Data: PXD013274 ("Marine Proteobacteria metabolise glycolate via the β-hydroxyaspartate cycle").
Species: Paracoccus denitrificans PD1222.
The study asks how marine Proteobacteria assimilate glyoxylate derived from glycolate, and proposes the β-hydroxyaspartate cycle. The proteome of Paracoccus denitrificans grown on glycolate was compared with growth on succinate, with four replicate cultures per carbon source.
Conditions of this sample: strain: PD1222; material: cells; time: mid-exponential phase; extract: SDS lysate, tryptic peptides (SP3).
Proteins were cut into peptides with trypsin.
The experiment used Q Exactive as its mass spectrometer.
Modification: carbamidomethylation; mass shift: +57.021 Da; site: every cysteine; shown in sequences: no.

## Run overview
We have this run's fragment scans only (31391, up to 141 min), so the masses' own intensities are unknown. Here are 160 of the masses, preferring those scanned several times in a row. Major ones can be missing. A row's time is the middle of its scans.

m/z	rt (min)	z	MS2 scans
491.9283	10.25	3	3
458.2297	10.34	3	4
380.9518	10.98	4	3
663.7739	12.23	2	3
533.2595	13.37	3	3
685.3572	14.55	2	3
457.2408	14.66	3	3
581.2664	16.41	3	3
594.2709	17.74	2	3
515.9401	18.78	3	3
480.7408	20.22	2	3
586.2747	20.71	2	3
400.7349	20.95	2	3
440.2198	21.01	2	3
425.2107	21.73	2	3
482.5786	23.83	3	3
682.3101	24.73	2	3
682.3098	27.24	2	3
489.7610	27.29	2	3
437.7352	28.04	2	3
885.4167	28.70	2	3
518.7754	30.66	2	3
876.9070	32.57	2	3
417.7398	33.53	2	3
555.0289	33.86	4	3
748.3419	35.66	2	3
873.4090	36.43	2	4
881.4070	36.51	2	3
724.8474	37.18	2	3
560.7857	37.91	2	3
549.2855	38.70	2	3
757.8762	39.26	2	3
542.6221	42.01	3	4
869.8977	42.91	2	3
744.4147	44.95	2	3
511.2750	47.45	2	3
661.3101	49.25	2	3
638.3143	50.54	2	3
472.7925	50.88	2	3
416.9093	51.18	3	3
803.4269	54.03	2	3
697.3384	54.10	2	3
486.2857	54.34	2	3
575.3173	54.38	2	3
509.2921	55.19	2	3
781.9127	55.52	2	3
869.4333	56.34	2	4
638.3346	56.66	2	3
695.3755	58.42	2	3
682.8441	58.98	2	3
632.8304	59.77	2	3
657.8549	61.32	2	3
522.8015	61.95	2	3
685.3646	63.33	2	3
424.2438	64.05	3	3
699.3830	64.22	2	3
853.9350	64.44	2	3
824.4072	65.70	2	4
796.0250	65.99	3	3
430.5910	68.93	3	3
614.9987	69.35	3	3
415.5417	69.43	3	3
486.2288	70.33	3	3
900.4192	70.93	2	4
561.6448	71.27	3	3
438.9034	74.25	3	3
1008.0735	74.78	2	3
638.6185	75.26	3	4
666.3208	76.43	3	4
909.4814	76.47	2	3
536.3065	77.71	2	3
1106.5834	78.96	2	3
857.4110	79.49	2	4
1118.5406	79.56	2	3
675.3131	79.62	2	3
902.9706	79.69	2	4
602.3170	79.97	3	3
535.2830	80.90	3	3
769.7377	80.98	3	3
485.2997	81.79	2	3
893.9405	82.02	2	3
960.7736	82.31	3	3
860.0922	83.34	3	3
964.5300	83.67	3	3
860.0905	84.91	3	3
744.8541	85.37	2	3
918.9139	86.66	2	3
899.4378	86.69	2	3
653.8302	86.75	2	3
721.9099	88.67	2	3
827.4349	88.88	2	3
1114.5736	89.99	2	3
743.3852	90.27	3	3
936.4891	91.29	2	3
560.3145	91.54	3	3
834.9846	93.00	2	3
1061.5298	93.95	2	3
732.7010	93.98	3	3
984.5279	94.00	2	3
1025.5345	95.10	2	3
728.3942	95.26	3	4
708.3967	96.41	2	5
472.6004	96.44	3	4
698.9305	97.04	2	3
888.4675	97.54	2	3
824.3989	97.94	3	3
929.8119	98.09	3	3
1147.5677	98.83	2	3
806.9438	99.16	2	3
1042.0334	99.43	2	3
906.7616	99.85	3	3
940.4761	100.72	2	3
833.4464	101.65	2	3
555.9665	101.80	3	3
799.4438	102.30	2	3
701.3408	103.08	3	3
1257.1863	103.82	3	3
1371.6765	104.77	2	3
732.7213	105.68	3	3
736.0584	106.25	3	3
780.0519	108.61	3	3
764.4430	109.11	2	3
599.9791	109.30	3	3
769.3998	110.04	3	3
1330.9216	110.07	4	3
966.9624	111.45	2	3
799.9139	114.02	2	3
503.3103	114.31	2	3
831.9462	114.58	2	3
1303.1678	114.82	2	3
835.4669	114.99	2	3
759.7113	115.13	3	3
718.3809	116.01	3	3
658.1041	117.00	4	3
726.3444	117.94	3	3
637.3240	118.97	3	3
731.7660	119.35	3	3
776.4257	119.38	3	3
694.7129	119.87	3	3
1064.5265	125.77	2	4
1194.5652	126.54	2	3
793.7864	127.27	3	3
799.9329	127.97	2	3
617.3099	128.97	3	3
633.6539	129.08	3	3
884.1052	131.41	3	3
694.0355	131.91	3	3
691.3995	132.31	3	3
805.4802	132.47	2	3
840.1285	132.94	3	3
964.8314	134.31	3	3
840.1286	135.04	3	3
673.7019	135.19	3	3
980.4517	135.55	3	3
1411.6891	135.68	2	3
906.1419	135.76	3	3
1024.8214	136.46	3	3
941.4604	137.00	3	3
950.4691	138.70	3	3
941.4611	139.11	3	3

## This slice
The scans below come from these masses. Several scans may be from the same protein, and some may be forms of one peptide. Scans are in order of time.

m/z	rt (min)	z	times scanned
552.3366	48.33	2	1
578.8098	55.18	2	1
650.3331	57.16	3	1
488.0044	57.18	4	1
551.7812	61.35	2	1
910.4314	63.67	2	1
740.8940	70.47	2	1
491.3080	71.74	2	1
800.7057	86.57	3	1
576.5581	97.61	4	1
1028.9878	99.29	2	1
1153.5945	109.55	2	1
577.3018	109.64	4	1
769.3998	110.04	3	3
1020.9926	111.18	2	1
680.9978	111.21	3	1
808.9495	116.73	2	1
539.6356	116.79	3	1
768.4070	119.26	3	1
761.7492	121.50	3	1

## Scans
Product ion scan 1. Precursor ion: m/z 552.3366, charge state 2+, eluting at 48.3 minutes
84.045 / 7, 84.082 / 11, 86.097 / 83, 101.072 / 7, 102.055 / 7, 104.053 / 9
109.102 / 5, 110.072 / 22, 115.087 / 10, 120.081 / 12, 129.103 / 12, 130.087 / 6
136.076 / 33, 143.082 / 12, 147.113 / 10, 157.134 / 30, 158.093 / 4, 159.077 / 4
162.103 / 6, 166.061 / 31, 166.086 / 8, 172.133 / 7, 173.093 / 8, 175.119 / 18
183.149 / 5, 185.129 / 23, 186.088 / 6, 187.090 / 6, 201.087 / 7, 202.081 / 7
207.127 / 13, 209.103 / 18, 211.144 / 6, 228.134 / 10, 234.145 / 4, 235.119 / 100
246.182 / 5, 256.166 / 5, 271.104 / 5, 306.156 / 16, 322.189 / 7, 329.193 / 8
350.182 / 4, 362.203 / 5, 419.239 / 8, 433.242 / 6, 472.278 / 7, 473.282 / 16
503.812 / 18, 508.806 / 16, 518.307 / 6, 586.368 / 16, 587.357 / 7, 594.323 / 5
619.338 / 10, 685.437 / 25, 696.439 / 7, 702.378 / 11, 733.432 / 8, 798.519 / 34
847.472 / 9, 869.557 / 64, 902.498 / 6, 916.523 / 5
Interpreted peaks:
b2	235.12
immonium L/I	86.10
y9	869.56
y8	798.52
internal AI-28	157.13
y7	685.44
internal AI	185.13
immonium H	110.07
internal HA	209.10
y1	175.12
y10^2	503.81
b3	306.16
y5	473.28
y6	586.37
a2	207.13
b4	419.24
internal HAI	322.19
b5	518.31
y1-17	158.09
Top candidate: PHAIVIGALGR, probability 0.99
From: Saccharopine dehydrogenase [NAD(+), L-lysine-forming] (Pden_2709, A1B5J9)

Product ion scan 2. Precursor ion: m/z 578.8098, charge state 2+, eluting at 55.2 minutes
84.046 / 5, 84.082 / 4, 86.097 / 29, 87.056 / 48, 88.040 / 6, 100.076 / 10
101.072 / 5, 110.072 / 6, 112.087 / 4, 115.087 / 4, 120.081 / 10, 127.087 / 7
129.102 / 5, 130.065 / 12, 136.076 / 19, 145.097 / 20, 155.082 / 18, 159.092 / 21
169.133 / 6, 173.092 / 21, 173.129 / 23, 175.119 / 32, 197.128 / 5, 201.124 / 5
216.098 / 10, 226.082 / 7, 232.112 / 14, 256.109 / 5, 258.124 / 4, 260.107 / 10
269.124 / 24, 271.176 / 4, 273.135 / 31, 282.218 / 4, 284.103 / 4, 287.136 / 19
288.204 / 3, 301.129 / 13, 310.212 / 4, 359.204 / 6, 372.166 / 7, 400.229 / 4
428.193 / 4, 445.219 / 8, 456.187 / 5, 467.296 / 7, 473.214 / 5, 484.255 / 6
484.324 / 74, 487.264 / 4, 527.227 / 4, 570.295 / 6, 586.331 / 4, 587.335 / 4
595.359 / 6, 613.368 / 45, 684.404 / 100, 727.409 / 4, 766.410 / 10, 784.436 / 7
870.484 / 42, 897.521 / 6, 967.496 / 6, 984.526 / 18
Interpreted peaks:
y6	684.40
y4	484.32
immonium N	87.06
y5	613.37
y7	870.48
y1	175.12
internal NW-28	273.14
immonium L/I	86.10
b3-18	269.12
b2	173.09
immonium W	159.09
a2	145.10
b3	287.14
b2-18	155.08
y8	984.53
internal NW	301.13
internal TN	216.10
a4	445.22
y4-17	467.30
internal NWA	372.17
internal PV-28	169.13
y5-18	595.36
y8-17^2	484.26
y8-17	967.50
precursor-17^2	570.30
internal PV	197.13
b4-17	456.19
b4	473.21
immonium E-18	84.05
internal PVI	310.21
immonium R-17	112.09
y2-17	271.18
internal WA	258.12
b5-17	527.23
y2	288.20
Top candidate: ATNWAEPVIR, probability 0.99
From: Saccharopine dehydrogenase [NAD(+), L-lysine-forming] (Pden_2709, A1B5J9)

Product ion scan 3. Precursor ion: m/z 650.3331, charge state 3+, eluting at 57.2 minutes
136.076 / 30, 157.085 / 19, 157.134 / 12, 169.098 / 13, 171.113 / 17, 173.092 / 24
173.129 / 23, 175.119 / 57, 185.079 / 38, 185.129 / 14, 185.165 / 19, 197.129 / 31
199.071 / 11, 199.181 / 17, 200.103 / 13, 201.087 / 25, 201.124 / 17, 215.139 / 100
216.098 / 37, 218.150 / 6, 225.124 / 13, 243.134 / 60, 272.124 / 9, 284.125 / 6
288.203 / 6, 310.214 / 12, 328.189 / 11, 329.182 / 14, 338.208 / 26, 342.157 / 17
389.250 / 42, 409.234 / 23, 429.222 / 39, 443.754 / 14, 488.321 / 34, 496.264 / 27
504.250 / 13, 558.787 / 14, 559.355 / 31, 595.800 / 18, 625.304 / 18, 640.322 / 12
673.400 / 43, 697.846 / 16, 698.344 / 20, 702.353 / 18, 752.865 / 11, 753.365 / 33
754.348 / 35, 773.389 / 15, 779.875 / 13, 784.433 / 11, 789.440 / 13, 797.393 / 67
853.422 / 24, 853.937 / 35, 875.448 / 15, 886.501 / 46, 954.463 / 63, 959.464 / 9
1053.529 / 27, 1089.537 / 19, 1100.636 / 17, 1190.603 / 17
Interpreted peaks:
a2	215.14
y14^2	797.39
y8	954.46
b2	243.13
y1	175.12
y15^2	853.94
y6	754.35
y13-17^2	753.37
y9	1053.53
y4	496.26
b3-18	338.21
y7	853.42
y3	409.23
internal VT-28	173.13
y12^2 isotope	698.34
y10^2	595.80
y5	625.30
y10	1190.60
internal VT	201.12
internal GFH	342.16
y12^2	697.85
internal IA	185.13
b2-18	225.12
internal AQ	200.10
internal IA-28	157.13
y13-18^2	752.87
Top candidate: ELIAQGFHVTVEESPHR, probability 0.99
From: Saccharopine dehydrogenase [NAD(+), L-lysine-forming] (Pden_2709, A1B5J9)

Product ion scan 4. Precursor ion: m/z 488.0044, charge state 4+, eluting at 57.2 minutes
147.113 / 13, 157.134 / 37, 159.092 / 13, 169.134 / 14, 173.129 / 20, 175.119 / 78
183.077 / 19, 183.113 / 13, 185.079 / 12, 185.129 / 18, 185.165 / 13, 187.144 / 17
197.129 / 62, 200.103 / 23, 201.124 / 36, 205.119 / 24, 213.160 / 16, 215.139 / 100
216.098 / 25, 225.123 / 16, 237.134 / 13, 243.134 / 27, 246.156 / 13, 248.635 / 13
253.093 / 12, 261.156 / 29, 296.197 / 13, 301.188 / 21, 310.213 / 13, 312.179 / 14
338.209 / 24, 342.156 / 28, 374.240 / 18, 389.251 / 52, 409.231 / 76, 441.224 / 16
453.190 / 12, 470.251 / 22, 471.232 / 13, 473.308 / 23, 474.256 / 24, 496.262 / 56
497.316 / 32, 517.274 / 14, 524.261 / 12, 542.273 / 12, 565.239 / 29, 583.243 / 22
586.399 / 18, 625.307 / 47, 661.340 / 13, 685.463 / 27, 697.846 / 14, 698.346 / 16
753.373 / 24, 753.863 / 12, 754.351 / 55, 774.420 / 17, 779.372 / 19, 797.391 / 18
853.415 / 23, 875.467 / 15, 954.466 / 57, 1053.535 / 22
Same neutral mass as scan 3, at another charge and at about the same time. Shared peaks include that scan's y4, y5, y6, y7, y8, y9, y12^2 and y14^2.
Interpreted peaks:
a2	215.14
y1	175.12
y3	409.23
y8	954.47
y4	496.26
y6	754.35
y5	625.31
internal IA-28	157.13
internal VT	201.12
internal GFH	342.16
b2	243.13
y3^2	205.12
b3-18	338.21
internal AQ	200.10
y7	853.42
y9	1053.54
internal VT-28	173.13
y14^2	797.39
internal IA	185.13
y12^2 isotope	698.35
internal GFHV	441.22
b2-18	225.12
y12^2	697.85
y2	312.18
internal HV	237.13
y4^2	248.64
internal VT-18	183.11
Top candidate: ELIAQGFHVTVEESPHR, probability 0.99
From: Saccharopine dehydrogenase [NAD(+), L-lysine-forming] (Pden_2709, A1B5J9)
Likely co-fragmented peptide: DHAGTTPVVLVINK (3+, m/z 488.61): y1 147.11, b2 253.09, y2 261.16, y3 374.24, y4 473.31, y6 685.46, b8 779.37

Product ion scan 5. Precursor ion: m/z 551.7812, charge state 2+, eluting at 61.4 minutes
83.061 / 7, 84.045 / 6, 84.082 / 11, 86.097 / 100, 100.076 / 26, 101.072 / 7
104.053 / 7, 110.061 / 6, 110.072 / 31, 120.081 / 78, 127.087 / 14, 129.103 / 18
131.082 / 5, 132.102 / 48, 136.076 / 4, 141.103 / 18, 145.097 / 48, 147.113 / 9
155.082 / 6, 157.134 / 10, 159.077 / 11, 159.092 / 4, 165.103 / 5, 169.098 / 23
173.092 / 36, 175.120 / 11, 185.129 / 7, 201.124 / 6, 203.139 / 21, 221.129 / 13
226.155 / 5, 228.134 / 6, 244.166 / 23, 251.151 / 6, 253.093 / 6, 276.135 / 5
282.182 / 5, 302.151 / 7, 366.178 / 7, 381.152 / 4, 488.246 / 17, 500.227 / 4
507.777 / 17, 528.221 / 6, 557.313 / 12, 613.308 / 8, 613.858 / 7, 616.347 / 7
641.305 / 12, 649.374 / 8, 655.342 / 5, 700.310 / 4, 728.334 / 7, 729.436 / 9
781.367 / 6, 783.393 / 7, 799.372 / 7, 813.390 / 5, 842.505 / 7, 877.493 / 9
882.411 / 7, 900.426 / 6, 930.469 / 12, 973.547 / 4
Interpreted peaks:
immonium L/I	86.10
immonium F	120.08
y1	132.10
a2	145.10
b2	173.09
immonium H	110.07
y2	203.14
y8	930.47
internal SA	159.08
b3-18	302.15
y2-18	185.13
b8-18	882.41
internal DHL	366.18
immonium Q	101.07
y7	783.39
b8	900.43
internal DH	253.09
internal LS	201.12
immonium Q-17	84.05
internal HL	251.15
internal FQDH	528.22
b2-18	155.08
y6	655.34
internal FQ	276.14
internal SA-28	131.08
b7	813.39
b6	700.31
internal QDH	381.15
Top candidate: ATFQDHLSAL, probability 0.99
From: Saccharopine dehydrogenase [NAD(+), L-lysine-forming] (Pden_2709, A1B5J9)

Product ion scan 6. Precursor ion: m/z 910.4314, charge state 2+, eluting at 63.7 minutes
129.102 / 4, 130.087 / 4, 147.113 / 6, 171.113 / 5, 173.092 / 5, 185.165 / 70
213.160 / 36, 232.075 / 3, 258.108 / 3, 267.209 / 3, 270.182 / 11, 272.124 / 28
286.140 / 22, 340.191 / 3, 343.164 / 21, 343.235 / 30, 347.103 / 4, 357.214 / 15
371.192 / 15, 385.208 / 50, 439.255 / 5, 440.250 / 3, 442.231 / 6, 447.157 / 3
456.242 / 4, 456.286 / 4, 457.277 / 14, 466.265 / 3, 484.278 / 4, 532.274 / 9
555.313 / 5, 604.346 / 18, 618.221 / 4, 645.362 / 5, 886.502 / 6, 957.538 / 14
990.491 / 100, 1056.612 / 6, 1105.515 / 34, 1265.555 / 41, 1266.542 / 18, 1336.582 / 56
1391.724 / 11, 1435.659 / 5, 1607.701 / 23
Interpreted peaks:
y9	990.49
a2	185.17
y12	1336.58
b4	385.21
y11	1265.56
b2	213.16
y10	1105.52
y3	343.24
internal GDV	272.12
y15	1607.70
internal IGD	286.14
internal GDVA	343.16
y5	604.35
a4	357.21
y4	457.28
b3	270.18
y1	147.11
y13	1435.66
b6	555.31
internal IG	171.11
internal ACD	347.10
y1-17	130.09
y1-18	129.10
a5	456.29
b5	484.28
b5-18	466.27
y4-17	440.25
internal AC	232.08
Top candidate: VIGDVACDPSSDFNPVK, probability 0.99
From: Saccharopine dehydrogenase [NAD(+), L-lysine-forming] (Pden_2709, A1B5J9)
Likely co-fragmented peptide: TAEQDGYVALQLGAGEAK (2+, m/z 910.95): b2 173.09, y6 532.27, y7 645.36, y9 886.50, y10 957.54, y11 1056.61, y14 1391.72

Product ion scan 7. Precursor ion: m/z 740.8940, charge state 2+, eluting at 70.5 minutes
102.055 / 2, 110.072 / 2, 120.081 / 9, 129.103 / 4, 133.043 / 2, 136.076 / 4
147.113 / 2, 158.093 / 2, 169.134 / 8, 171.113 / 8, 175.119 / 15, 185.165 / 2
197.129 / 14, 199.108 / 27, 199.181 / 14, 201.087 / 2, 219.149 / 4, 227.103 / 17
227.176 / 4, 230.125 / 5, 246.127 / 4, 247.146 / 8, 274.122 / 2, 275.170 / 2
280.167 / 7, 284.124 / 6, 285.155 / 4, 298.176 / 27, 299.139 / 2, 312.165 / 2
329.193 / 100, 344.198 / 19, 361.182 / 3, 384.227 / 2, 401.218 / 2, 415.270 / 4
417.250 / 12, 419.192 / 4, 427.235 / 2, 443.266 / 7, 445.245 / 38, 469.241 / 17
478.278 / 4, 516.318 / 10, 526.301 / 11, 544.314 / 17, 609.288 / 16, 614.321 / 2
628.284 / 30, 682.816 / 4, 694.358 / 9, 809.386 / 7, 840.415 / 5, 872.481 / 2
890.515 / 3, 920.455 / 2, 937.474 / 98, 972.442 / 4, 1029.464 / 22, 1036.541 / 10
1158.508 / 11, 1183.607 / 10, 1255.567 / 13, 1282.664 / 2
Interpreted peaks:
y3	329.19
y9	937.47
b4	445.25
b2	199.11
b3	298.18
internal PVF	344.20
b5	544.31
y9^2	469.24
internal PE	227.10
internal PPEAVD	609.29
y1	175.12
internal PV	197.13
a4	417.25
b5-18	526.30
y10	1036.54
a5	516.32
y11	1183.61
immonium F	120.08
internal VF	247.15
internal PV-28	169.13
a2	171.11
b3-18	280.17
internal PVFV	443.27
y8	840.42
internal VF-28	219.15
b4-18	427.24
y6	614.32
internal EA	201.09
y9-17	920.46
immonium E	102.06
y1-17	158.09
y3-17	312.17
Top candidate: TPVFVPPEAVDPGR, probability 0.99
From: Saccharopine dehydrogenase [NAD(+), L-lysine-forming] (Pden_2709, A1B5J9)

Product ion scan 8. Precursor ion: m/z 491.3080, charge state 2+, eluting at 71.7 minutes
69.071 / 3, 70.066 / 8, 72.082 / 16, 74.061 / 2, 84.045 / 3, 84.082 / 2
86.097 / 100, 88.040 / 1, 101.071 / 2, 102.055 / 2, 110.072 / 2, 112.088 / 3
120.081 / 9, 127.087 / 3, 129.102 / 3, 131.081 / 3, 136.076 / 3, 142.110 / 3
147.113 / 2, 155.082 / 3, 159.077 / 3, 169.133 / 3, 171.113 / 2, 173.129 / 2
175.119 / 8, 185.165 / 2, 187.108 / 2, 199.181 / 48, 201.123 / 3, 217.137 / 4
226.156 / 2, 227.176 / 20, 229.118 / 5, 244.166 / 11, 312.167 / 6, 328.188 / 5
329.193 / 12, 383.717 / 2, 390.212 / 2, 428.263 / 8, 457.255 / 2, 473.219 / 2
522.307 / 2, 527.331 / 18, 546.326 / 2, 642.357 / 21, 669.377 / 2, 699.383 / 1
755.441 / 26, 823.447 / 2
Interpreted peaks:
immonium L/I	86.10
a2	199.18
y7	755.44
y6	642.36
b2	227.18
y5	527.33
immonium V	72.08
y3	329.19
immonium P	70.07
y4	428.26
y1	175.12
y3-17	312.17
internal IDV	328.19
internal ID	229.12
internal ID-28	201.12
immonium R-17	112.09
internal PG-28	127.09
internal PG	155.08
immonium D	88.04
Top candidate: LIIDVVPGR, probability 0.99
From: DUF779 domain-containing protein (Pden_2368, A1B4L4)

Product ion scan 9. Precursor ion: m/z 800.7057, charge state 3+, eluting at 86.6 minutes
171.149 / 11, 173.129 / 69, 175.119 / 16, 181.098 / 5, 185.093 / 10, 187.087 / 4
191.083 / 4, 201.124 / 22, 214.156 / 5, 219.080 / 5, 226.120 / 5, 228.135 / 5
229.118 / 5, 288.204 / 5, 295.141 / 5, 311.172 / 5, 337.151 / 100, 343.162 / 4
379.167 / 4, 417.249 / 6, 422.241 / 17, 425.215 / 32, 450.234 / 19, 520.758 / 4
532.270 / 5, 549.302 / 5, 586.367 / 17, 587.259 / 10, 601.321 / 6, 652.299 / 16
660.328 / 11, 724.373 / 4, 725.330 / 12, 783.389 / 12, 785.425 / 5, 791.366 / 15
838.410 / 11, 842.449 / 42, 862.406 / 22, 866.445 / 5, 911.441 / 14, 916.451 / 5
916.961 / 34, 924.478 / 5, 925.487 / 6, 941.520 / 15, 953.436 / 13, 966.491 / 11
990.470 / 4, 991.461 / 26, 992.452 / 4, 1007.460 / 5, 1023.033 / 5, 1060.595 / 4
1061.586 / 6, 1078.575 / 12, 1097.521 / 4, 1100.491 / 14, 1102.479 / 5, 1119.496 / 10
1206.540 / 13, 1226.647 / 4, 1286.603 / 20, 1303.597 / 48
Interpreted peaks:
y11	1303.60
y8	991.46
y7	862.41
y1	175.12
y11^2	652.30
y6	791.37
b10	911.44
y10	1206.54
b8	783.39
y5	660.33
y9	1119.50
b6	587.26
y3	417.25
y9-17	1102.48
y4	532.27
y2	288.20
internal GGI	228.14
b11	1097.52
Top candidate: QGGICAPVAGWPSQEAMQDELR, probability 0.99
From: Saccharopine dehydrogenase [NAD(+), L-lysine-forming] (Pden_2709, A1B5J9)

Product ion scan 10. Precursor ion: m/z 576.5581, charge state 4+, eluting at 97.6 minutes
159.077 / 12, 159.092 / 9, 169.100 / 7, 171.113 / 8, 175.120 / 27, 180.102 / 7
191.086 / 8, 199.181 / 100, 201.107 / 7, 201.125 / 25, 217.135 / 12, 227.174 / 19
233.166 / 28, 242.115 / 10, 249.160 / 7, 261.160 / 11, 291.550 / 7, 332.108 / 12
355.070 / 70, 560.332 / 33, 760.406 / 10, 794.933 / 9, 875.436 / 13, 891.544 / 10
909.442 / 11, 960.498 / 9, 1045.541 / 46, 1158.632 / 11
Interpreted peaks:
a2	199.18
y9	1045.54
y4	560.33
y1	175.12
b2	227.17
y7	875.44
internal TDD	332.11
internal GT	159.08
y10	1158.63
y6	760.41
immonium W	159.09
internal LG	171.11
Top candidate: LLGTTDDLGKMIGLDAEWAKR, probability 0.90
From: L-aspartate-binding protein / L-glutamate-binding protein / L-glutamine-binding protein / L-asparagine-binding protein (Pden_0793, A1B061)

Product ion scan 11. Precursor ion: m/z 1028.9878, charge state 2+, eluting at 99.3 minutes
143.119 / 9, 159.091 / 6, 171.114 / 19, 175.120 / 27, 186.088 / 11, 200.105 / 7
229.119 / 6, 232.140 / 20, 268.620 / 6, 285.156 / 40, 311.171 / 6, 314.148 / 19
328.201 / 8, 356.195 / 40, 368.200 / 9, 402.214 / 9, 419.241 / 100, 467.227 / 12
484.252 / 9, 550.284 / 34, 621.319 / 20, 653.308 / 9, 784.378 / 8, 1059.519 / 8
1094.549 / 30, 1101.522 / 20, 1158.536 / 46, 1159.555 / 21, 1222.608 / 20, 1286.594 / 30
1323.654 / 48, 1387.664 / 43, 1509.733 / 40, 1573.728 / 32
Interpreted peaks:
y3	419.24
y12-64	1323.65
y10	1158.54
y12	1387.66
b3	285.16
b4	356.20
y13-64	1509.73
y4	550.28
y13	1573.73
y10-64	1094.55
y11	1286.59
y1	175.12
y9	1101.52
y5	621.32
y11-64	1222.61
internal NAQ	314.15
b2	171.11
b5-17	467.23
internal NA	186.09
a2	143.12
y3-17	402.21
b6-17	653.31
b5	484.25
a4	328.20
y6	784.38
internal AQ	200.11
immonium W	159.09
Top candidate: GLNAQWTQGGLM(ox)YAMPFR, probability 0.99
From: L-aspartate-binding protein / L-glutamate-binding protein / L-glutamine-binding protein / L-asparagine-binding protein (Pden_0793, A1B061)

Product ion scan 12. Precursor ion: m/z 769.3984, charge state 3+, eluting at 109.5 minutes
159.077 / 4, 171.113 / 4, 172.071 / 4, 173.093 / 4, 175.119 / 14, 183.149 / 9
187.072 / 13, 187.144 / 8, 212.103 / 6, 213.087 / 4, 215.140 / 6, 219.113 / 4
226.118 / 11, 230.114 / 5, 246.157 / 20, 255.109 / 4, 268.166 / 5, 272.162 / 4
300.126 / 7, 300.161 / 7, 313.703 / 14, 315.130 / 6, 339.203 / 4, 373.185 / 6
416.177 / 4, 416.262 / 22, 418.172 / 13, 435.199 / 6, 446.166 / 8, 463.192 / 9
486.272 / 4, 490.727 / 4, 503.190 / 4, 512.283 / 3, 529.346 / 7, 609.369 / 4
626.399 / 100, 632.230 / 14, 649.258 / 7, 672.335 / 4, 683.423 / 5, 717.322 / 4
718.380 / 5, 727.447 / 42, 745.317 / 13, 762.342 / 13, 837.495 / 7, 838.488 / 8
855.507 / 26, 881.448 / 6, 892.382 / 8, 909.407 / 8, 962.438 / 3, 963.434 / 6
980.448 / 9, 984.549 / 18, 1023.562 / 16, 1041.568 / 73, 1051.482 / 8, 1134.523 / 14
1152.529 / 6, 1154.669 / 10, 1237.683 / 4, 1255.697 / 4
Interpreted peaks:
y6	626.40
y10	1041.57
y7	727.45
y8	855.51
y4	416.26
y2	246.16
y9	984.55
y10-18	1023.56
b12-18	1134.52
y1	175.12
b7-17	632.23
y6^2	313.70
b8-17	745.32
internal GE	187.07
b8	762.34
b10	980.45
b5	463.19
y8-17	838.49
internal TI-28	187.14
b9-17	892.38
b5-17	446.17
b11	1051.48
b9	909.41
y5	529.35
b4	300.13
y8-18	837.50
b7	649.26
b12	1152.53
internal GEQ	315.13
internal QT-18	212.10
internal TI	215.14
a5	435.20
internal QT	230.11
internal PIG	268.17
internal IG	171.11
internal GEQT	416.18
y12	1255.70
internal GE-28	159.08
y12-18	1237.68
internal FA	219.11
internal GN	172.07
b6-17	503.19
internal AT	173.09
y6-17	609.37
internal TIG	272.16
y10-18^2	512.28
b10-18	962.44
Top candidate: AGGNYGEIFAATIGEQTPIGLAR, probability 0.99
From: L-aspartate-binding protein / L-glutamate-binding protein / L-glutamine-binding protein / L-asparagine-binding protein (Pden_0793, A1B061)

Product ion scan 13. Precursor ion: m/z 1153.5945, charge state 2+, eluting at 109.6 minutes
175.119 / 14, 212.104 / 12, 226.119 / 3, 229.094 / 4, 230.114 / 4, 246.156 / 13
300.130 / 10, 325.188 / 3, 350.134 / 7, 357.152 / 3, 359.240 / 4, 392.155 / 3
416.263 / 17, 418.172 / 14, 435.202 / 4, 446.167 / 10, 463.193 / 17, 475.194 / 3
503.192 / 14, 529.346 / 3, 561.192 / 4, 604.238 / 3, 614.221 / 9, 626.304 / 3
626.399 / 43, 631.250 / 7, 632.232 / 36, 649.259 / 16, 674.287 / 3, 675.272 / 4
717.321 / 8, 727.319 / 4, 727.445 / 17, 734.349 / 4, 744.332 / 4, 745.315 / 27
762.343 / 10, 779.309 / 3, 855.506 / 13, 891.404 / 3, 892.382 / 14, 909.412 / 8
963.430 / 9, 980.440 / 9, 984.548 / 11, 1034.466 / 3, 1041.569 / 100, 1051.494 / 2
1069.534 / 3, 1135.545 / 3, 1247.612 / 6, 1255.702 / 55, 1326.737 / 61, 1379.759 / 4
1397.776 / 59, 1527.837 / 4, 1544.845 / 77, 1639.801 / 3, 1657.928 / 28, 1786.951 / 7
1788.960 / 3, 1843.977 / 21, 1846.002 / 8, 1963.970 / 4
Same neutral mass as scan 12, at another charge and at about the same time. The peaks in common include scan 12's y4, y5, y6, y7, y8, y9, y10 and y12.
Interpreted peaks:
y10	1041.57
y15	1544.85
y13	1326.74
y14	1397.78
y12	1255.70
y6	626.40
b7-17	632.23
y16	1657.93
b8-17	745.32
y18	1843.98
y4	416.26
y7	727.45
b5	463.19
b7	649.26
y1	175.12
b9-17	892.38
b6-17	503.19
y8	855.51
y2	246.16
internal QT-18	212.10
y9	984.55
b4	300.13
b8	762.34
b5-17	446.17
b10	980.44
b10-17	963.43
b9	909.41
b7-18	631.25
internal YGE	350.13
b13-18	1247.61
internal GGN	229.09
b8-18	744.33
y3	359.24
y14-18	1379.76
a8	734.35
internal QT	230.11
a5	435.20
b9-18	891.40
y5	529.35
internal GGNY	392.16
b11-17	1034.47
b11	1051.49
Top candidate: AGGNYGEIFAATIGEQTPIGLAR, probability 0.99
From: L-aspartate-binding protein / L-glutamate-binding protein / L-glutamine-binding protein / L-asparagine-binding protein (Pden_0793, A1B061)

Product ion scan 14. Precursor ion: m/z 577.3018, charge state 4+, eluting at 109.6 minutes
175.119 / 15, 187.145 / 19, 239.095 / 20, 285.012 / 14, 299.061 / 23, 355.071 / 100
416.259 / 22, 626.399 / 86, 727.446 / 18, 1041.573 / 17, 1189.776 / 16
Same neutral mass as scan 13, at another charge and at about the same time. The peaks in common include that scan's y1, y4, y6, y7 and y10.
Interpreted peaks:
y6	626.40
y4	416.26
y7	727.45
y10	1041.57
y1	175.12
Top candidate: AGGNYGEIFAATIGEQTPIGLAR, probability 0.60; alternatively another sequence or form, probability 0.40
From: L-aspartate-binding protein / L-glutamate-binding protein / L-glutamine-binding protein / L-asparagine-binding protein (Pden_0793, A1B061), if the peptide is right

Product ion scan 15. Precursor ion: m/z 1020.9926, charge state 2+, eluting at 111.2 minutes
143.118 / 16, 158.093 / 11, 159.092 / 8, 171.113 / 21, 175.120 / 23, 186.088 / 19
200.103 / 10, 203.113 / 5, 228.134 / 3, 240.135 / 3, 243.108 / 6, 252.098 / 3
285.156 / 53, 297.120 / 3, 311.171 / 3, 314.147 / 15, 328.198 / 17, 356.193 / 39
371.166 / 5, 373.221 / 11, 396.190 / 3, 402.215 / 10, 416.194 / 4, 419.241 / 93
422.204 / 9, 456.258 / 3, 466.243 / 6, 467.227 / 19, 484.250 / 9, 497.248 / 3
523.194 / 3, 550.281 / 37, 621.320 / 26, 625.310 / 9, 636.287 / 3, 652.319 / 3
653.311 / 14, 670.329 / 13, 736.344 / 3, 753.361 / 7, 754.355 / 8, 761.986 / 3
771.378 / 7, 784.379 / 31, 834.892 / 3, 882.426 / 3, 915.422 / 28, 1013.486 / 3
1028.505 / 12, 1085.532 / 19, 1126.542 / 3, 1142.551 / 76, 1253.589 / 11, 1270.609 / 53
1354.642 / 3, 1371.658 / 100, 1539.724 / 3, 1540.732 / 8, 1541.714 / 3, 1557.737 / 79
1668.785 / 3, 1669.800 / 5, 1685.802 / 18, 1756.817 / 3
Compared with scan 11, the neutral mass is about 15.99 Da lighter. Shared peaks include scan 11's b3, b4, b5, y1, y3, y4, y5 and y6. Shifted by that mass: that scan's y9 to 1085.53, y10 to 1142.55, y11 to 1270.61, y12 to 1371.66, y13 to 1557.74.
Interpreted peaks:
y12	1371.66
y3	419.24
y13	1557.74
y10	1142.55
b3	285.16
y11	1270.61
b4	356.19
y4	550.28
y6	784.38
y7	915.42
y5	621.32
y1	175.12
b2	171.11
y9	1085.53
internal NA	186.09
b5-17	467.23
y14	1685.80
a4	328.20
a2	143.12
internal NAQ	314.15
b6-17	653.31
b6	670.33
y8	1028.51
y11-17	1253.59
y1-17	158.09
internal AQ	200.10
y3-17	402.22
b5	484.25
immonium W	159.09
b7-17	754.36
b7	771.38
b7-18	753.36
b5-18	466.24
internal QGG	243.11
y14-17 isotope	1669.80
internal QWT	416.19
b6-18	652.32
y14-17	1668.79
internal LN	228.13
y15	1756.82
y14-17^2	834.89
y12-17	1354.64
a5	456.26
b10	1013.49
y13-18	1539.72
Top candidate: GLNAQWTQGGLMYAMPFR, probability 0.99
From: L-aspartate-binding protein / L-glutamate-binding protein / L-glutamine-binding protein / L-asparagine-binding protein (Pden_0793, A1B061)

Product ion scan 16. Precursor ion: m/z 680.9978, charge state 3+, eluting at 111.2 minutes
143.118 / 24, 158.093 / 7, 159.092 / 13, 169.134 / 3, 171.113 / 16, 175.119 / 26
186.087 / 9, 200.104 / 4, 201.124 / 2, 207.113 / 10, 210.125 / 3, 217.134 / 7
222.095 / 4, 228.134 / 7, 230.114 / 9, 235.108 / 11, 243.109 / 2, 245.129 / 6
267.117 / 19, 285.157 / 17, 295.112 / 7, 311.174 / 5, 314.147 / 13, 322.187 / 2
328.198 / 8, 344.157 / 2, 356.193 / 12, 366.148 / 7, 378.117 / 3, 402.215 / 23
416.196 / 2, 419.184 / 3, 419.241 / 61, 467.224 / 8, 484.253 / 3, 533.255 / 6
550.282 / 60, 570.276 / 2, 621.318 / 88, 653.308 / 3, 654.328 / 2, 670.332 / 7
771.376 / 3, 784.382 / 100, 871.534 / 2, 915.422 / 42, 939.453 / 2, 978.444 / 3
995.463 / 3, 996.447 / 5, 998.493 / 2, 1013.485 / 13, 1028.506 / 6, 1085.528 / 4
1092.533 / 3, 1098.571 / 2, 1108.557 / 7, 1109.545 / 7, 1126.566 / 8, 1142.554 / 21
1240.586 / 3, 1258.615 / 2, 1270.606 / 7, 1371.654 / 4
The same neutral mass as scan 15, at another charge and at about the same time. The peaks in common include scan 15's y5, y6, y7, y8, y9, y10, y11 and y12.
Interpreted peaks:
y6	784.38
y5	621.32
y3	419.24
y4	550.28
y7	915.42
y1	175.12
a2	143.12
y3-17	402.22
y10	1142.55
internal MY-28	267.12
b3	285.16
b2	171.11
immonium W	159.09
internal NAQ	314.15
b10	1013.49
b4	356.19
internal YA	235.11
internal YA-28	207.11
internal NA	186.09
internal TQ	230.11
b11	1126.57
b5-17	467.22
a4	328.20
internal PF-28	217.13
internal LN	228.13
internal MYA	366.15
b11-17	1109.55
b11-18	1108.56
internal MY	295.11
y1-17	158.09
y11	1270.61
b6	670.33
y8	1028.51
internal PF	245.13
y4-17	533.26
b10-17	996.45
internal AQ	200.10
y12	1371.65
y9	1085.53
b12-17	1240.59
b6-17	653.31
b5	484.25
b10-18	995.46
y3^2	210.13
b7	771.38
a11	1098.57
y2	322.19
internal QGG	243.11
internal QWT	416.20
internal TQGG	344.16
Top candidate: GLNAQWTQGGLMYAMPFR, probability 0.99
From: L-aspartate-binding protein / L-glutamate-binding protein / L-glutamine-binding protein / L-asparagine-binding protein (Pden_0793, A1B061)

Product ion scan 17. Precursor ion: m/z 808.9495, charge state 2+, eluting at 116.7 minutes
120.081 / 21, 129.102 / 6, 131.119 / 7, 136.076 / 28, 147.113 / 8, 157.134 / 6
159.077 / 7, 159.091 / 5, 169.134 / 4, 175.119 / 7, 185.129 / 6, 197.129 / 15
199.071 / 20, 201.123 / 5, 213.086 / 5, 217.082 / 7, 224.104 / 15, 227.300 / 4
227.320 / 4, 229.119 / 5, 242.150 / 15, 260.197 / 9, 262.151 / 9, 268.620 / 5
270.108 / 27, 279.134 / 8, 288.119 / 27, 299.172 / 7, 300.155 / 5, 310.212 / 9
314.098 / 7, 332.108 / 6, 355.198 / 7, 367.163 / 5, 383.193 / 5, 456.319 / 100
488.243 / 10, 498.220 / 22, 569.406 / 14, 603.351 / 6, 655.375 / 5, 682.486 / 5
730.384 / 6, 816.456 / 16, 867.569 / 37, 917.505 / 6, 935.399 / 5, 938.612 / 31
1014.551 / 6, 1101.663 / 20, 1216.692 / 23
Interpreted peaks:
y4	456.32
y8	867.57
y9	938.61
immonium Y	136.08
b3-18	270.11
b3	288.12
y11	1216.69
b5-18	498.22
y10	1101.66
b2-18	199.07
internal PV	197.13
internal QL	242.15
y5	569.41
internal LPV	310.21
y2	260.20
y1	147.11
internal SA	159.08
internal GQL	299.17
b2	217.08
internal AL	185.13
internal AL-28	157.13
y1-18	129.10
b4-18	383.19
b9	935.40
internal ALD	300.16
y6	682.49
internal LD	229.12
internal LD-28	201.12
internal PV-28	169.13
Top candidate: ESALDYAGQLLPVLK, probability 0.99
From: Saccharopine dehydrogenase [NAD(+), L-lysine-forming] (Pden_2709, A1B5J9)

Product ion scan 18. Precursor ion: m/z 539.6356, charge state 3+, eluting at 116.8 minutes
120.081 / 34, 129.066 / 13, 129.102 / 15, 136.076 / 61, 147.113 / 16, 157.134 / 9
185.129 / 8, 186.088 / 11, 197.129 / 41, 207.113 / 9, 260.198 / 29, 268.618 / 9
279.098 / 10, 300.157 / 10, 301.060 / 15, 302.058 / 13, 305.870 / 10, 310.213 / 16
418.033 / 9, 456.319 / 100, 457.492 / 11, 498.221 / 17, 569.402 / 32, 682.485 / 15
The same neutral mass as scan 17, in a different charge state and at about the same time. The peaks in common include that scan's y1, y2, y4, y5 and y6.
Interpreted peaks:
y4	456.32
immonium Y	136.08
internal PV	197.13
y5	569.40
y2	260.20
b5-18	498.22
internal LPV	310.21
y1	147.11
y1-18	129.10
y6	682.49
internal AG	129.07
internal GQ	186.09
internal DY	279.10
internal ALD	300.16
internal AL-28	157.13
internal AL	185.13
Top candidate: ESALDYAGQLLPVLK, probability 0.90
From: Saccharopine dehydrogenase [NAD(+), L-lysine-forming] (Pden_2709, A1B5J9)

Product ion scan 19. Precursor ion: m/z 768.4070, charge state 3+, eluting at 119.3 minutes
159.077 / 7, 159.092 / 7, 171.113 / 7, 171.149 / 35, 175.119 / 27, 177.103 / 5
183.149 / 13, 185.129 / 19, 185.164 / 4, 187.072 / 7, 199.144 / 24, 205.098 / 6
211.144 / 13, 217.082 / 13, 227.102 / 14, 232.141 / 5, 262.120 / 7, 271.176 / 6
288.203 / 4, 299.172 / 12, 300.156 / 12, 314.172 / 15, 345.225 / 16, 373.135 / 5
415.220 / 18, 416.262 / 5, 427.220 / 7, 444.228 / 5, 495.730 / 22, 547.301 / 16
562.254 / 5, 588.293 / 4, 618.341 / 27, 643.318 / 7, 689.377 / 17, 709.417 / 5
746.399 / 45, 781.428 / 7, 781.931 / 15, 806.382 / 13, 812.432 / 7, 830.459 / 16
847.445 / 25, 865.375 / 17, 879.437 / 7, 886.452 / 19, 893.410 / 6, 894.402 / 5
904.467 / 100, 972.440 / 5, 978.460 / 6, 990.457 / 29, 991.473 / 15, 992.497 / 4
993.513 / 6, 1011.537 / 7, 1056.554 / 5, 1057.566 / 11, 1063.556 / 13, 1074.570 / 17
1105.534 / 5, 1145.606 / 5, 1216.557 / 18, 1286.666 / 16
Interpreted peaks:
y10	904.47
y8	746.40
a2	171.15
y6	618.34
y1	175.12
y9	847.45
b2	199.14
y10-18	886.45
b4	415.22
y7	689.38
y12	1074.57
y5	547.30
b13	1286.67
y3	345.23
b3	314.17
internal PI-28	183.15
internal DT	217.08
internal PI	211.14
internal AGIG	299.17
internal EIG	300.16
b10	1011.54
internal DTPI	427.22
internal GT	159.08
internal IG	171.11
internal GF	205.10
y2-17	271.18
internal GF-28	177.10
y12-18	1056.55
y4	416.26
y13	1145.61
y10-17^2	444.23
y2	288.20
Top candidate: VVDTPISEIGFAGIGTGAAMAGLR, probability 0.90

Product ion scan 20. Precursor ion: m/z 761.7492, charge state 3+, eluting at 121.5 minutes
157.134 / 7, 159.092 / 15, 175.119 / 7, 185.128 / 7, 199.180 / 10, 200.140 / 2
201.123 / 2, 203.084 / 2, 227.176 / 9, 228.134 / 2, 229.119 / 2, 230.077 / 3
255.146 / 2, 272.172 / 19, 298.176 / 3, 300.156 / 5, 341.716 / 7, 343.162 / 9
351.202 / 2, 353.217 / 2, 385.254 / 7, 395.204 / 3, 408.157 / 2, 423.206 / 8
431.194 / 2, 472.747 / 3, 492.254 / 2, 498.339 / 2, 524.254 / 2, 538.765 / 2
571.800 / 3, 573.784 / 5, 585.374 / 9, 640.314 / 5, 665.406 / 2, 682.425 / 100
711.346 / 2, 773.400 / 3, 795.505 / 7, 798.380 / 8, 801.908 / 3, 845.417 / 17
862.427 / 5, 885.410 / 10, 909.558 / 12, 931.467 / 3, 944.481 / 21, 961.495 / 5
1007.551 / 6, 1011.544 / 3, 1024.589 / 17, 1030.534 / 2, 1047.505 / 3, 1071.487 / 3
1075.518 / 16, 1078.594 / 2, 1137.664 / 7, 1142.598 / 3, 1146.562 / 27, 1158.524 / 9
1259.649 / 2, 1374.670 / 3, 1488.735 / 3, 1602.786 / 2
Interpreted peaks:
y6	682.43
b11	1146.56
b9	944.48
y2	272.17
y9	1024.59
b8	845.42
b10	1075.52
y8	909.56
internal LL-28	199.18
internal IDN	343.16
y5	585.37
internal LL	227.18
y1	175.12
y10	1137.66
internal AI-28	157.13
y6^2	341.72
y7	795.51
y3	385.25
internal AI	185.13
y9-17	1007.55
b6-18^2	300.16
b11^2	573.78
internal LPS	298.18
internal DN	230.08
b13	1374.67
b14	1488.74
b9^2	472.75
internal LD	229.12
internal SL	201.12
b12	1259.65
y6-17	665.41
y4	498.34
y2-17	255.15
internal NL	228.13
internal MAID	431.19
internal NL-28	200.14
internal MA	203.08
Top candidate: VADHPPLDVMAIDNLPSLLPR, probability 0.90
From: Saccharopine dehydrogenase [NAD(+), L-lysine-forming] (Pden_2709, A1B5J9)

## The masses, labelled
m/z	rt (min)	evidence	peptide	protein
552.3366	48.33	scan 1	PHAIVIGALGR	Saccharopine dehydrogenase [NAD(+), L-lysine-forming] (A1B5J9)
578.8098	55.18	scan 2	ATNWAEPVIR	Saccharopine dehydrogenase [NAD(+), L-lysine-forming] (A1B5J9)
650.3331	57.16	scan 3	ELIAQGFHVTVEESPHR	Saccharopine dehydrogenase [NAD(+), L-lysine-forming] (A1B5J9)
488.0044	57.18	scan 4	ELIAQGFHVTVEESPHR	Saccharopine dehydrogenase [NAD(+), L-lysine-forming] (A1B5J9)
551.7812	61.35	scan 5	ATFQDHLSAL	Saccharopine dehydrogenase [NAD(+), L-lysine-forming] (A1B5J9)
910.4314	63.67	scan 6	VIGDVACDPSSDFNPVK	Saccharopine dehydrogenase [NAD(+), L-lysine-forming] (A1B5J9)
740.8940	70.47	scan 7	TPVFVPPEAVDPGR	Saccharopine dehydrogenase [NAD(+), L-lysine-forming] (A1B5J9)
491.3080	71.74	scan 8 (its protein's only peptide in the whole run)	LIIDVVPGR	DUF779 domain-containing protein (A1B4L4) (rests on one peptide)
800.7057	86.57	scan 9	QGGICAPVAGWPSQEAMQDELR	Saccharopine dehydrogenase [NAD(+), L-lysine-forming] (A1B5J9)
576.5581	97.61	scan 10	LLGTTDDLGKMIGLDAEWAKR	L-aspartate-binding protein / L-glutamate-binding protein / L-glutamine-binding protein / L-asparagine-binding protein (A1B061)
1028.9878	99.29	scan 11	GLNAQWTQGGLM(ox)YAMPFR	L-aspartate-binding protein / L-glutamate-binding protein / L-glutamine-binding protein / L-asparagine-binding protein (A1B061)
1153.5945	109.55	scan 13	AGGNYGEIFAATIGEQTPIGLAR	L-aspartate-binding protein / L-glutamate-binding protein / L-glutamine-binding protein / L-asparagine-binding protein (A1B061)
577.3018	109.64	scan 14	AGGNYGEIFAATIGEQTPIGLAR (uncertain)	L-aspartate-binding protein / L-glutamate-binding protein / L-glutamine-binding protein / L-asparagine-binding protein (A1B061), if the peptide is right
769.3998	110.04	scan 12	AGGNYGEIFAATIGEQTPIGLAR	L-aspartate-binding protein / L-glutamate-binding protein / L-glutamine-binding protein / L-asparagine-binding protein (A1B061)
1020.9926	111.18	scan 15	GLNAQWTQGGLMYAMPFR	L-aspartate-binding protein / L-glutamate-binding protein / L-glutamine-binding protein / L-asparagine-binding protein (A1B061)
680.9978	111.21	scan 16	GLNAQWTQGGLMYAMPFR	L-aspartate-binding protein / L-glutamate-binding protein / L-glutamine-binding protein / L-asparagine-binding protein (A1B061)
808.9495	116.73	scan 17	ESALDYAGQLLPVLK	Saccharopine dehydrogenase [NAD(+), L-lysine-forming] (A1B5J9)
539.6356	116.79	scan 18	ESALDYAGQLLPVLK	Saccharopine dehydrogenase [NAD(+), L-lysine-forming] (A1B5J9)
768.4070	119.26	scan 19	VVDTPISEIGFAGIGTGAAMAGLR	-
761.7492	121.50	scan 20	VADHPPLDVMAIDNLPSLLPR	Saccharopine dehydrogenase [NAD(+), L-lysine-forming] (A1B5J9)

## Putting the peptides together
- Scans 1, 2, 3, 4, 5, 6, 7, 9, 17, 18 and 20: 9 peptides of Saccharopine dehydrogenase [NAD(+), L-lysine-forming] (Pden_2709, A1B5J9). These scans cover residues 26-42, 153-174, 185-195, 244-257, 261-277, 282-327 and 342-351 of its 351 residues.
- Scans 10, 11, 12, 13, 15 and 16: 3 peptides of L-aspartate-binding protein / L-glutamate-binding protein / L-glutamine-binding protein / L-asparagine-binding protein (Pden_0793, A1B061). These scans cover residues 277-297 and 301-341 of its 341 residues. Scan 14 may belong here too.